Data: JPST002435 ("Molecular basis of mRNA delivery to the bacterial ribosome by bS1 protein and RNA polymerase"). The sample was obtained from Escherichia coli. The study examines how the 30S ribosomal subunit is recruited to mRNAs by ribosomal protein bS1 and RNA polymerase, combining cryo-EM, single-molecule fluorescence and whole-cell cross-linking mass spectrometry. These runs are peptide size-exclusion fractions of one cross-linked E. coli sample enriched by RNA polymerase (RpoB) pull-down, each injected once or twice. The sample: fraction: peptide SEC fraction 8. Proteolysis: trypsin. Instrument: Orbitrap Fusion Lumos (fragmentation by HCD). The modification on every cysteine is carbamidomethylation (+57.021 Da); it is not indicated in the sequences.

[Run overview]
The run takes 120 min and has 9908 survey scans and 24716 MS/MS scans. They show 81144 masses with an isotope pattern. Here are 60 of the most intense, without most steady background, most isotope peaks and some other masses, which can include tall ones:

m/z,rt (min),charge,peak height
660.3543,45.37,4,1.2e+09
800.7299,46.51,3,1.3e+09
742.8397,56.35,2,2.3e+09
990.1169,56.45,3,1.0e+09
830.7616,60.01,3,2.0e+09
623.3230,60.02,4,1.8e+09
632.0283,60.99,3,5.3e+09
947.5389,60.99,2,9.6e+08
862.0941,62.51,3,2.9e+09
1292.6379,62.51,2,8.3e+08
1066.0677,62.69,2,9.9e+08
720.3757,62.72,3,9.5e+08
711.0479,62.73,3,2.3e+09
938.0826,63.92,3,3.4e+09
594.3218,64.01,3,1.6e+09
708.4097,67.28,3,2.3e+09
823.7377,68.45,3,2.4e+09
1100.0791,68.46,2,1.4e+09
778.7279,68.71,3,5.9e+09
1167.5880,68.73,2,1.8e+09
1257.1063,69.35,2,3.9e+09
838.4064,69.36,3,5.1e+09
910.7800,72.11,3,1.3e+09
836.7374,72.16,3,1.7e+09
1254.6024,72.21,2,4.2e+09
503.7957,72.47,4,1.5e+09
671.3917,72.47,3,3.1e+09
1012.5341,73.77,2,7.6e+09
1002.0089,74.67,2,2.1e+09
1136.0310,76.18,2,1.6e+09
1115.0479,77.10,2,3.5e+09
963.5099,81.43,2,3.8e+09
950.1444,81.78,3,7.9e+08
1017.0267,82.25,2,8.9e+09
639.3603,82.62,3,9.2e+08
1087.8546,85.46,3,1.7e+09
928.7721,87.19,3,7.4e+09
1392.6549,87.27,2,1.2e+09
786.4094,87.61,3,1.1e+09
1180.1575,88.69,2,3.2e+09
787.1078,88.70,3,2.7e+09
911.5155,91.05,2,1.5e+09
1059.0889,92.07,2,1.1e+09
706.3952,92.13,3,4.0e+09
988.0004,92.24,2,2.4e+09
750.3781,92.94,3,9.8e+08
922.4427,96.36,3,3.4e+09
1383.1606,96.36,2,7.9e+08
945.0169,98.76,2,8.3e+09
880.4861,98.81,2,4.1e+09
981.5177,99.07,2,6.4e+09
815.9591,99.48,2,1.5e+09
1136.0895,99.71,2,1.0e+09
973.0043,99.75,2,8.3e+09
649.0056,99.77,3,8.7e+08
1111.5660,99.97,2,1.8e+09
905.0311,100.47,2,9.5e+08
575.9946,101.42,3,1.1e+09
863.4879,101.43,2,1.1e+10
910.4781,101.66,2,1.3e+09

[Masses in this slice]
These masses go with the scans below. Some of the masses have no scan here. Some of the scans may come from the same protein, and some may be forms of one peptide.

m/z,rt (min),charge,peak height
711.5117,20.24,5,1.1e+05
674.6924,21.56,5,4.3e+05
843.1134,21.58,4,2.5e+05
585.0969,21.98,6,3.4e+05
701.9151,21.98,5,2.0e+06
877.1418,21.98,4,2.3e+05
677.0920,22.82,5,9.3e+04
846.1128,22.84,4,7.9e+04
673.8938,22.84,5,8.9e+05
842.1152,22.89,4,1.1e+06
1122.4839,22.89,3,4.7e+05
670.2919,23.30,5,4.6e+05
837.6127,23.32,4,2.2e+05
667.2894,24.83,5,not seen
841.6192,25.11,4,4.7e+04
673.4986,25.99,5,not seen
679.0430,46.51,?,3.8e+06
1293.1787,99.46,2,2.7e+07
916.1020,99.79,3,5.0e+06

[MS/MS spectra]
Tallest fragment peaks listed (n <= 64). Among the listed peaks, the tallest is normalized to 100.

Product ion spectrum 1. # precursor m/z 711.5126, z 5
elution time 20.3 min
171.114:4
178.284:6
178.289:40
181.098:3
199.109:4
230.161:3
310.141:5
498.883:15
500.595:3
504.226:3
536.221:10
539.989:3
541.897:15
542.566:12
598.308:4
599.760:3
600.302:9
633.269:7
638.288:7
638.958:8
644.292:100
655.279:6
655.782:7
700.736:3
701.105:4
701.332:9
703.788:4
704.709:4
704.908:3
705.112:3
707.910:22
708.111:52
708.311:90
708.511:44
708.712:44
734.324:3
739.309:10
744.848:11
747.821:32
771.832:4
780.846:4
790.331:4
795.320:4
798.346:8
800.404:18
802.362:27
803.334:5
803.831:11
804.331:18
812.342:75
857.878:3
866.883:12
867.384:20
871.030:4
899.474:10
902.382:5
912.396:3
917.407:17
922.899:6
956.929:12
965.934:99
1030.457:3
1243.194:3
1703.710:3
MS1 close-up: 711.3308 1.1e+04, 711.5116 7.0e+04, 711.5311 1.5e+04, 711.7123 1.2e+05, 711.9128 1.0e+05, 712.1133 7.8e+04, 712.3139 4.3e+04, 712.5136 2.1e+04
Peak labels:
ion	m/z
int. PT-CO	171.114
int. PT-H2O	181.098
int. PT	199.109
b12+++	498.883
b4	504.226
b13+++	541.897
y5	598.308
y10++	600.302
b5	633.269
y17+++	644.292
b10++	655.279
b10++ iso1	655.782
y12++	701.332
b11-NH3++	703.788
prec-H2O^5	707.910
prec-NH3^5	708.111
prec-NH3^5 iso1	708.311
prec-NH3^5 iso2	708.511
prec-NH3^5 iso3	708.712
b12-NH3++	739.309
y13++	744.848
b12++	747.821
y7	800.404
y14++	802.362
b13-H2O++	803.334
b13-NH3++	803.831
b13-NH3++ iso1	804.331
b13++	812.342
y15-H2O++	857.878
y15++	866.883
y15++ iso1	867.384
y8	899.474
b15-H2O++	902.382
y16++	917.407
y17-H2O++	956.929
y17++	965.934
y18++	1030.457
b14-NH3	1703.710
Leading candidate: RM[Oxidation]AEENKW[Dioxidation]TDNAEPTEDSSDYHVTTSQHAR, probability 35%

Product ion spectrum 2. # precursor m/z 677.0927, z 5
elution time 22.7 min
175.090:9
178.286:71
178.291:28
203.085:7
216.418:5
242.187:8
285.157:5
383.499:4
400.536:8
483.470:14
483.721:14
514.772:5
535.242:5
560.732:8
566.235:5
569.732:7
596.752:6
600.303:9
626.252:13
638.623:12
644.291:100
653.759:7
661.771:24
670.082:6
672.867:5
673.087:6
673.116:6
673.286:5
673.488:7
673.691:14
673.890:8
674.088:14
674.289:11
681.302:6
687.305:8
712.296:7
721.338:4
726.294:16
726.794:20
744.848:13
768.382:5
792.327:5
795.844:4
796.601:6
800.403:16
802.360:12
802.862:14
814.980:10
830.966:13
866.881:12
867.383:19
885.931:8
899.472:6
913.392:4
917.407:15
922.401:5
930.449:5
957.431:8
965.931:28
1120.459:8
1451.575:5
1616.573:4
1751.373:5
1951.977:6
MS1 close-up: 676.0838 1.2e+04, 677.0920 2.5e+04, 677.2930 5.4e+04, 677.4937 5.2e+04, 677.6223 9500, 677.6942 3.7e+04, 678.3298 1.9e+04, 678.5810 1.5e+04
Peak labels:
ion	m/z
a2	175.090
b2	203.085
y10+++	400.536
y14+++	535.242
y10++	600.303
b10++	626.252
y17+++	644.291
b11++	661.771
prec-H2O^5	673.488
prec-NH3^5	673.691
prec-NH3^5 iso1	673.890
prec-NH3^5 iso2	674.088
prec-NH3^5 iso3	674.289
y18+++	687.305
b12++	726.294
b12++ iso1	726.794
y13++	744.848
y7	800.403
y14++	802.360
y14++ iso1	802.862
y15++	866.881
y15++ iso1	867.383
y8	899.472
y16++	917.407
y17++	965.931
b12	1451.575
Leading candidate: MAEENKW[Dioxidation]TDNAEPTEDSSDYHVTTSQHAR, probability 35%

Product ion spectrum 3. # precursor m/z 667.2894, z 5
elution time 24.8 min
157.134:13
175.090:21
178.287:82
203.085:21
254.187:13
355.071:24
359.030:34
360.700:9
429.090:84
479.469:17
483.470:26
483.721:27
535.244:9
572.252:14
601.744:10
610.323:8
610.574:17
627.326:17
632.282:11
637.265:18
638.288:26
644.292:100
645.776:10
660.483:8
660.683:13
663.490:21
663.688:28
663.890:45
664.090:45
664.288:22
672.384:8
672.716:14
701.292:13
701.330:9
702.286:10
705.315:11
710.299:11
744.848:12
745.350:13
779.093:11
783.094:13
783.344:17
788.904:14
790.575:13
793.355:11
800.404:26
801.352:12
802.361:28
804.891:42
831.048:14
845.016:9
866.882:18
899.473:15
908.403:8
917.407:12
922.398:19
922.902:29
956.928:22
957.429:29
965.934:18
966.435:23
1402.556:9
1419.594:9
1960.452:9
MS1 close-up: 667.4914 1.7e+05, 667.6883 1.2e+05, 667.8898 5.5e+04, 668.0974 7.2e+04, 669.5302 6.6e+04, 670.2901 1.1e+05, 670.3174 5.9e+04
Peak labels: nothing assigned
Leading candidate: no peptide assigned

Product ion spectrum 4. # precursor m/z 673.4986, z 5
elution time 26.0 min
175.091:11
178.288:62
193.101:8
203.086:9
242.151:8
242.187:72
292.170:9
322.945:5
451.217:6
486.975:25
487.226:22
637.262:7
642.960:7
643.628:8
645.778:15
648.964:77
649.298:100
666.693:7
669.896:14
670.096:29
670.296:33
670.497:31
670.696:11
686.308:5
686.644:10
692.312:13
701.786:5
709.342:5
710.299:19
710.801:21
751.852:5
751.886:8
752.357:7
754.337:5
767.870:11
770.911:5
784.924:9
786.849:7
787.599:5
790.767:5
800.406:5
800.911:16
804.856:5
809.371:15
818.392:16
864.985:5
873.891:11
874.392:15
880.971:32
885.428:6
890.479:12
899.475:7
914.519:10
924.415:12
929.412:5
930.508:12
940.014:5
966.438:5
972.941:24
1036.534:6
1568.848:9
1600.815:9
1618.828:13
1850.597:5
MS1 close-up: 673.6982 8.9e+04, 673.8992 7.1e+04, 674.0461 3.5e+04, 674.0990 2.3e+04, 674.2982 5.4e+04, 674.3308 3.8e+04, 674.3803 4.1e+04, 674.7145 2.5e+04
Peak labels: nothing assigned
Leading candidate: none found

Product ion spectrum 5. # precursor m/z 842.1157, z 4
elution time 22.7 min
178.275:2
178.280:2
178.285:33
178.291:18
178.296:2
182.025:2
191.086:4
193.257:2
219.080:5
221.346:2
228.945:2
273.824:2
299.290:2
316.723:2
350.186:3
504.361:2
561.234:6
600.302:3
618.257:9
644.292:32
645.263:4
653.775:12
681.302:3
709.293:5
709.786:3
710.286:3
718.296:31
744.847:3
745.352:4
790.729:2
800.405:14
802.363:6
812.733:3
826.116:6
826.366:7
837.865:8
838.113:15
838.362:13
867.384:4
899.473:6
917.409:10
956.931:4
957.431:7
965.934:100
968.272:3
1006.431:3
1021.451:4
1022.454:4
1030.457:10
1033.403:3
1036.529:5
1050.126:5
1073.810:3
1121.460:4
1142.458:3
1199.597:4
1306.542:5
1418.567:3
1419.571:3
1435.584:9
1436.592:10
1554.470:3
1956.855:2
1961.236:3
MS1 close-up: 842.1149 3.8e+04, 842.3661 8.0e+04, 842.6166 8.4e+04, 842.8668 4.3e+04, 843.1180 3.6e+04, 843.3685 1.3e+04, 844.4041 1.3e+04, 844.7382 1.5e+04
Peak labels:
ion	m/z
a2	191.086
b2	219.080
b9++	561.234
y10++	600.302
b10++	618.257
y17+++	644.292
b11-NH3++	645.263
b11++	653.775
b12-H2O++	709.293
b12-NH3++	709.786
b12-NH3++ iso1	710.286
b12++	718.296
y13++	744.847
y13++ iso1	745.352
y7	800.405
y14++	802.363
prec-CH4SO++++	826.116
prec-CH4SO++++ iso1	826.366
prec-NH3++++	837.865
prec-NH3++++ iso1	838.113
prec-NH3++++ iso2	838.362
y8	899.473
y16++	917.409
y17-H2O++	956.931
y17-H2O++ iso1	957.431
y17++	965.934
b8	1006.431
y18-H2O++	1021.451
y18++	1030.457
y9	1036.529
b9	1121.460
y10	1199.597
b11	1306.542
b12-NH3	1418.567
b25-NH3++	1419.571
b12	1435.584
b12 iso1	1436.592
Leading candidate: M[Oxidation]AEENKWTDNAEPTEDSSDYHVTTSQHAR, probability 99%

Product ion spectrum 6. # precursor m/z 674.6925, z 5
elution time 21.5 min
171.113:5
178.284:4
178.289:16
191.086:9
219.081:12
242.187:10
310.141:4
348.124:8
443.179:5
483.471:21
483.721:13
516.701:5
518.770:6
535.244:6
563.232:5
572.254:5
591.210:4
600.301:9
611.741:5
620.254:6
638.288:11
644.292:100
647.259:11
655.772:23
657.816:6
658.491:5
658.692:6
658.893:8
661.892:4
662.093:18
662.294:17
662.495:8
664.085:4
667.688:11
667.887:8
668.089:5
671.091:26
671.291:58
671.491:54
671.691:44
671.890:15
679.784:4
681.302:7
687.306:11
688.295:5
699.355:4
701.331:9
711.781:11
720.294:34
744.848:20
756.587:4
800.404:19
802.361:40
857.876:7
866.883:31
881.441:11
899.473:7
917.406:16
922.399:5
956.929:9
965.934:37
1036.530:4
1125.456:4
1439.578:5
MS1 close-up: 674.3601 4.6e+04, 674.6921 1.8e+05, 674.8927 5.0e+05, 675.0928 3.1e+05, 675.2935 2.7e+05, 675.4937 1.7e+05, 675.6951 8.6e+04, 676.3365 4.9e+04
Relative to scan 5, the neutral mass is about 3.99 Da heavier. Shared peaks include scan 5's y8, y9, y10++, y13++, y14++, y16++, y17++ and y17+++. Shifted by that mass, divided by the ion's charge: that scan's b9 to 1125.456, b9++ to 563.232, b10++ to 620.254, b11++ to 655.772, b12 to 1439.578.
Peak labels:
ion	m/z
a2	191.086
b2	219.081
b3	348.124
int. PTED	443.179
y9++	518.770
y14+++	535.244
b9++	563.232
b5	591.210
y10++	600.301
b10-NH3++	611.741
b10++	620.254
y17+++	644.292
b11-NH3++	647.259
b11++	655.772
y11++	657.816
prec-CH4SO^5	661.892
prec-H2O^5	671.091
prec-NH3^5	671.291
prec-NH3^5 iso1	671.491
prec-NH3^5 iso2	671.691
prec-NH3^5 iso3	671.890
y18+++	687.306
y6	699.355
y12++	701.331
b12-NH3++	711.781
b12++	720.294
y13++	744.848
y7	800.404
y14++	802.361
y15-H2O++	857.876
y15++	866.883
y8	899.473
y16++	917.406
y17-H2O++	956.929
y17++	965.934
y9	1036.530
b9	1125.456
b12	1439.578
Leading candidate: M[Oxidation]AEENKW[Trp->Kynurenin]TDNAEPTEDSSDYHVTTSQHAR, probability 85%

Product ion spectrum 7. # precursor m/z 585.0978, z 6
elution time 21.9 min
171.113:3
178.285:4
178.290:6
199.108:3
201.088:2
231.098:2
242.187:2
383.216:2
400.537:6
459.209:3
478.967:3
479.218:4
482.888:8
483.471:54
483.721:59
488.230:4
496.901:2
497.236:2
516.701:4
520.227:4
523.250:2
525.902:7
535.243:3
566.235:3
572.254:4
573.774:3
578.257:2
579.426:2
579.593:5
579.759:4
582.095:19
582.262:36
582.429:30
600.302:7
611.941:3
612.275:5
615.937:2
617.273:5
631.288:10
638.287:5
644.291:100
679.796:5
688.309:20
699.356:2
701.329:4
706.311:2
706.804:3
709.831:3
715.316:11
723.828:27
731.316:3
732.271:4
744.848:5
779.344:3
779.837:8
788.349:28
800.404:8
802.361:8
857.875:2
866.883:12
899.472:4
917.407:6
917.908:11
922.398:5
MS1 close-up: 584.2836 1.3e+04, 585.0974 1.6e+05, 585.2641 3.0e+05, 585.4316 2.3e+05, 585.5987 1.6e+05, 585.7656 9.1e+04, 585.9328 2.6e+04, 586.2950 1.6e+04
Against scan 5, this peptide measures about 140.11 Da heavier. Shared peaks include scan 5's y7, y8, y10++, y13++, y14++, y16++ and y17+++. Moved by the same mass, divided by the ion's charge: scan 5's b9++ to 631.288 (b10++ here), b10++ to 688.309 (b11++ here), b11++ to 723.828 (b12++ here), b12++ to 788.349 (b13++ here).
Peak labels:
ion	m/z
int. PT-CO	171.113
int. PT	199.108
int. AE	201.088
int. TE	231.098
y3	383.216
y10+++	400.537
b11+++	459.209
b12+++	482.888
b4	488.230
y13+++	496.901
y13+++ iso1	497.236
b8++	523.250
b13+++	525.902
y14+++	535.243
b9++	573.774
y15+++	578.257
prec-H2O^6	582.095
prec-NH3^6	582.262
prec-NH3^6 iso1	582.429
y10++	600.302
y16+++	611.941
y16+++ iso1	612.275
b5	617.273
b10++	631.288
y17+++	644.291
b11-NH3++	679.796
b11++	688.309
y6	699.356
y12++	701.329
b12-NH3++	715.316
b12++	723.828
b6	731.316
y13++	744.848
b13-H2O++	779.344
b13-NH3++	779.837
b13++	788.349
y7	800.404
y14++	802.361
y15-H2O++	857.875
y15++	866.883
y8	899.472
y16++	917.407
y16++ iso1	917.908
Leading candidate: RMAEENKWTDNAEPTEDSSDYHVTTSQHAR, probability 99%

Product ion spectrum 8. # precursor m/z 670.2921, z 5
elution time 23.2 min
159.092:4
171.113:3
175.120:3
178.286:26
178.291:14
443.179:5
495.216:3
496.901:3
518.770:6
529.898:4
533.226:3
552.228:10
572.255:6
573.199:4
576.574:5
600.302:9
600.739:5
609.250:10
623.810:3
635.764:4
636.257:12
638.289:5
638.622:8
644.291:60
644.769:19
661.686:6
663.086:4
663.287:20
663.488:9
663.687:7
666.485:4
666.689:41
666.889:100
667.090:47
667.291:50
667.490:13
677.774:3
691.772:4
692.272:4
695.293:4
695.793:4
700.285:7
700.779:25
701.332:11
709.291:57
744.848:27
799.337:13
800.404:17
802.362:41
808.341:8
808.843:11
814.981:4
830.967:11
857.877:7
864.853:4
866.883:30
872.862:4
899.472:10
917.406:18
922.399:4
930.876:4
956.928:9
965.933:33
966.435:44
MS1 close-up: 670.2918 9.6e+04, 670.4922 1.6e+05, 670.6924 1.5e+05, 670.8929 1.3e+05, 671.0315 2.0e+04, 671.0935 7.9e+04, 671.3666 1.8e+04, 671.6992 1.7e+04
Peak labels:
ion	m/z
immonium W	159.092
y1	175.120
int. PTED	443.179
y13+++	496.901
y9++	518.770
b9++	552.228
b5	573.199
y10++	600.302
b10-NH3++	600.739
b10++	609.250
b11-H2O++	635.764
b11-NH3++	636.257
y17+++	644.291
b11++	644.769
prec-H2O^5	666.689
prec-NH3^5	666.889
prec-NH3^5 iso1	667.090
prec-NH3^5 iso2	667.291
prec-NH3^5 iso3	667.490
b12-H2O++	700.285
b12-NH3++	700.779
y12++	701.332
b12++	709.291
y13++	744.848
b14-H2O++	799.337
y7	800.404
y14++	802.362
b14++	808.341
b14++ iso1	808.843
y15-H2O++	857.877
y15++	866.883
b15++	872.862
y8	899.472
y16++	917.406
y17-H2O++	956.928
y17++	965.933
y17++ iso1	966.435
Leading candidate: M[Oxidation]AE[Dehydrated]ENKWTDNAEPTEDSSDYHVTTSQHAR, probability 30% or M[Oxidation]AEE[Dehydrated]NKWTDNAEPTEDSSDYHVTTSQHAR, probability 30% or M[Oxidation]AEENKWTD[Dehydrated]NAEPTEDSSDYHVTTSQHAR, probability 15% or M[Oxidation]AEENKWT[Dehydrated]DNAEPTEDSSDYHVTTSQHAR, probability 10%
Localization is not certain.

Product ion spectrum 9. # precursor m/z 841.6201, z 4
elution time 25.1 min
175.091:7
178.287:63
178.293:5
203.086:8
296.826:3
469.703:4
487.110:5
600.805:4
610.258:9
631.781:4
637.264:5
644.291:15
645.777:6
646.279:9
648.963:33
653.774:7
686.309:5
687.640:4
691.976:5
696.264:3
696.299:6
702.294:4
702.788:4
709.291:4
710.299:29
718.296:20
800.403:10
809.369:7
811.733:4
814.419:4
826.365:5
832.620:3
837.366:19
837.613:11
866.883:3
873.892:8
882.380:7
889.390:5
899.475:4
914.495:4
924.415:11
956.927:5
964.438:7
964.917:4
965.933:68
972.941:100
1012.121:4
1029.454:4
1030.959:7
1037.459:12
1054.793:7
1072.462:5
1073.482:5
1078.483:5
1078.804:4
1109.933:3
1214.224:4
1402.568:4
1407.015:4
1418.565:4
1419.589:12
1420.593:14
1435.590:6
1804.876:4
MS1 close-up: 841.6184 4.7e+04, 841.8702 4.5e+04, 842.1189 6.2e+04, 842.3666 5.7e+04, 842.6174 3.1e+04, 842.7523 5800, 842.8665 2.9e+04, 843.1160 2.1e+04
Peak labels: nothing assigned
Leading candidate: unknown

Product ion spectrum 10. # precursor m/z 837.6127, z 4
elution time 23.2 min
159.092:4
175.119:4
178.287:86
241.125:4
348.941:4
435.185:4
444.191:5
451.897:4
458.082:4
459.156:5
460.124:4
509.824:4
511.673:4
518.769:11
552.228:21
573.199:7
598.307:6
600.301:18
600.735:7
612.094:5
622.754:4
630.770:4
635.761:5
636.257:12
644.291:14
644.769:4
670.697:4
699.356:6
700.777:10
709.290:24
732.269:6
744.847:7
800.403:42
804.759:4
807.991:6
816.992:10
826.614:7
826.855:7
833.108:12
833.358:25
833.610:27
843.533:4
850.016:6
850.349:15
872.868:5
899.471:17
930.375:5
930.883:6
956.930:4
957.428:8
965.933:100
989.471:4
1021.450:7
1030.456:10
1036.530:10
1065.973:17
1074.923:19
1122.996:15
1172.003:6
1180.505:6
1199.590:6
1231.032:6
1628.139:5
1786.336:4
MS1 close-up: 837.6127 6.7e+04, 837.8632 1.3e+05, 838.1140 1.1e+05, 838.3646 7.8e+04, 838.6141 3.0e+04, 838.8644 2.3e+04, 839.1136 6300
Peak labels:
ion	m/z
immonium W	159.092
y1	175.119
b7-H2O++	435.185
b7++	444.191
b4	459.156
y9++	518.769
b9++	552.228
b5	573.199
y5	598.307
y10++	600.301
b10-NH3++	600.735
b11-H2O++	635.761
b11-NH3++	636.257
y17+++	644.291
b11++	644.769
y6	699.356
b12-NH3++	700.777
b12++	709.290
y13++	744.847
y7	800.403
b21+++	816.992
prec-H2O++++	833.108
prec-NH3++++	833.358
prec-NH3++++ iso1	833.610
b22+++	850.016
b22+++ iso1	850.349
b15++	872.868
y8	899.471
b16++	930.375
b16++ iso1	930.883
y17-H2O++	956.930
y17-NH3++	957.428
y17++	965.933
y18-H2O++	1021.450
y18++	1030.456
y9	1036.530
y19++	1065.973
b19++	1074.923
y20++	1122.996
y21-NH3++	1172.003
y21++	1180.505
y10	1199.590
y22++	1231.032
Leading candidate: M[Oxidation]AE[Dehydrated]ENKWTDNAEPTEDSSDYHVTTSQHAR, probability 45% or M[Oxidation]AEE[Dehydrated]NKWTDNAEPTEDSSDYHVTTSQHAR, probability 45%
Localization is not certain.

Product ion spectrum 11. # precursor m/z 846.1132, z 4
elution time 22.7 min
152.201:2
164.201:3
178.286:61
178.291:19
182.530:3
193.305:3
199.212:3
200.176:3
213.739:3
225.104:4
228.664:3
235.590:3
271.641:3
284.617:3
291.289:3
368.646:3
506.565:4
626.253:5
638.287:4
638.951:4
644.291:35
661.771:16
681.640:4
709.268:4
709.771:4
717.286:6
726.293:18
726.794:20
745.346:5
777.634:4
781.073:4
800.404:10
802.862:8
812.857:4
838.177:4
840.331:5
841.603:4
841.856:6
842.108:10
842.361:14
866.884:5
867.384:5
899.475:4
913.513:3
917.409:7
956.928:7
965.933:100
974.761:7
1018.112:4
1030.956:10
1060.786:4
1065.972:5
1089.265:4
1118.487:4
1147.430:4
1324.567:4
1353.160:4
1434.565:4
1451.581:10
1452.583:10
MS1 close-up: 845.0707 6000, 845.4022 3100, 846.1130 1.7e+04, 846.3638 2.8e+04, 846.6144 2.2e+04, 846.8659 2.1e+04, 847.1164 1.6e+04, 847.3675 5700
Peak labels:
ion	m/z
b10++	626.253
y17+++	644.291
b11++	661.771
b12-H2O++	717.286
b12++	726.293
b12++ iso1	726.794
y7	800.404
prec-H2O++++	841.603
prec-NH3++++	841.856
prec-NH3++++ iso1	842.108
prec-NH3++++ iso2	842.361
y15++	866.884
y15++ iso1	867.384
y8	899.475
y16++	917.409
y17-H2O++	956.928
y17++	965.933
y19++	1065.972
b12-NH3	1434.565
b12	1451.581
b12 iso1	1452.583
Leading candidate: MAEENKW[Dioxidation]TDNAEPTEDSSDYHVTTSQHAR, probability 30% or M[Dioxidation]AEENKWTDNAEPTEDSSDYHVTTSQHAR, probability 10%
Localization is not certain.

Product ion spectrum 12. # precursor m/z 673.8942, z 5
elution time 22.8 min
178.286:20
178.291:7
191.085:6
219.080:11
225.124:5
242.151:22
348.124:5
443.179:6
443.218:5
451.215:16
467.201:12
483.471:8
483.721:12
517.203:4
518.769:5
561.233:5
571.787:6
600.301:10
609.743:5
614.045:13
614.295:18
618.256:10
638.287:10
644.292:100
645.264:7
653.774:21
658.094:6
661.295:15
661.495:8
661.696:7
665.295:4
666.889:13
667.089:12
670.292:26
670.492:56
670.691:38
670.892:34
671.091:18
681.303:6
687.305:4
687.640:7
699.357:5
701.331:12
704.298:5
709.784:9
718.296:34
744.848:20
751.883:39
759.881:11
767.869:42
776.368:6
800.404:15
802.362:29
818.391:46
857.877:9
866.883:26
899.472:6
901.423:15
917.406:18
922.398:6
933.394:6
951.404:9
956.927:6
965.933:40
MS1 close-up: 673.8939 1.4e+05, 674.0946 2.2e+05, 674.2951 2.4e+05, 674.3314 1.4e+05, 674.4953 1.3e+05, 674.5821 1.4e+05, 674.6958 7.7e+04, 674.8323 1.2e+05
Same neutral mass as scan 5, at another charge and at about the same time. Recurring here: scan 5's y7, y8, y10++, y13++, y14++, y16++, y17++ and y17+++.
Peak labels:
ion	m/z
a2	191.085
b2	219.080
b3	348.124
int. PTED	443.179
int. WTDN	517.203
y9++	518.769
b9++	561.233
y10++	600.301
b10-NH3++	609.743
b10++	618.256
y17+++	644.292
b11-NH3++	645.264
b11++	653.774
prec-H2O^5	670.292
prec-NH3^5	670.492
prec-NH3^5 iso1	670.691
prec-NH3^5 iso2	670.892
prec-NH3^5 iso3	671.091
y18+++	687.305
y18+++ iso1	687.640
y6	699.357
y12++	701.331
b12-NH3++	709.784
b12++	718.296
y13++	744.848
y7	800.404
y14++	802.362
y15-H2O++	857.877
y15++	866.883
y8	899.472
y16++	917.406
y17-H2O++	956.927
y17++	965.933
Leading candidate: M[Oxidation]AEENKWTDNAEPTEDSSDYHVTTSQHAR, probability 99%

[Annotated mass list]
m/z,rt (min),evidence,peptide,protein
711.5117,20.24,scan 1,RM[Oxidation]AEENKW[Dioxidation]TDNAEPTEDSSDYHVTTSQHAR (only a guess),"infB, if the peptide is right"
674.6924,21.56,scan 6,M[Oxidation]AEENKW[Trp->Kynurenin]TDNAEPTEDSSDYHVTTSQHAR,infB
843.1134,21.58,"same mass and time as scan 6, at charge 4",M[Oxidation]AEENKW[Trp->Kynurenin]TDNAEPTEDSSDYHVTTSQHAR,infB
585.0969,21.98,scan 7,RMAEENKWTDNAEPTEDSSDYHVTTSQHAR,infB
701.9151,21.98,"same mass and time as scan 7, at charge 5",RMAEENKWTDNAEPTEDSSDYHVTTSQHAR,infB
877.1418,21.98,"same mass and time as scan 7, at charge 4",RMAEENKWTDNAEPTEDSSDYHVTTSQHAR,infB
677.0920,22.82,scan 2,MAEENKW[Dioxidation]TDNAEPTEDSSDYHVTTSQHAR (only a guess),"infB, if the peptide is right"
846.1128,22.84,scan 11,MAEENKW[Dioxidation]TDNAEPTEDSSDYHVTTSQHAR (only a guess),"infB, if the peptide is right"
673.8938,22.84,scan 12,M[Oxidation]AEENKWTDNAEPTEDSSDYHVTTSQHAR,infB
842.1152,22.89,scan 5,M[Oxidation]AEENKWTDNAEPTEDSSDYHVTTSQHAR,infB
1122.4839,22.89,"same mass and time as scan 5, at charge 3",M[Oxidation]AEENKWTDNAEPTEDSSDYHVTTSQHAR,infB
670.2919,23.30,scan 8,M[Oxidation]AE[Dehydrated]ENKWTDNAEPTEDSSDYHVTTSQHAR (site uncertain),infB
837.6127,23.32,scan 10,M[Oxidation]AE[Dehydrated]ENKWTDNAEPTEDSSDYHVTTSQHAR (site uncertain),infB
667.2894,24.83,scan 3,unknown,-
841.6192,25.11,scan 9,unknown,-
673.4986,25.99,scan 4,unknown,-
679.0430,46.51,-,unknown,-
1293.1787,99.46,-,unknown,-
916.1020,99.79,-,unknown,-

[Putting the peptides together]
- Scans 5, 6, 7, 8, 10 and 12: 2 peptides of Translation initiation factor IF-2 (infB, P0A706). These scans cover residues 208-237 of its 890 residues. Scans 1, 2 and 11 may belong here too.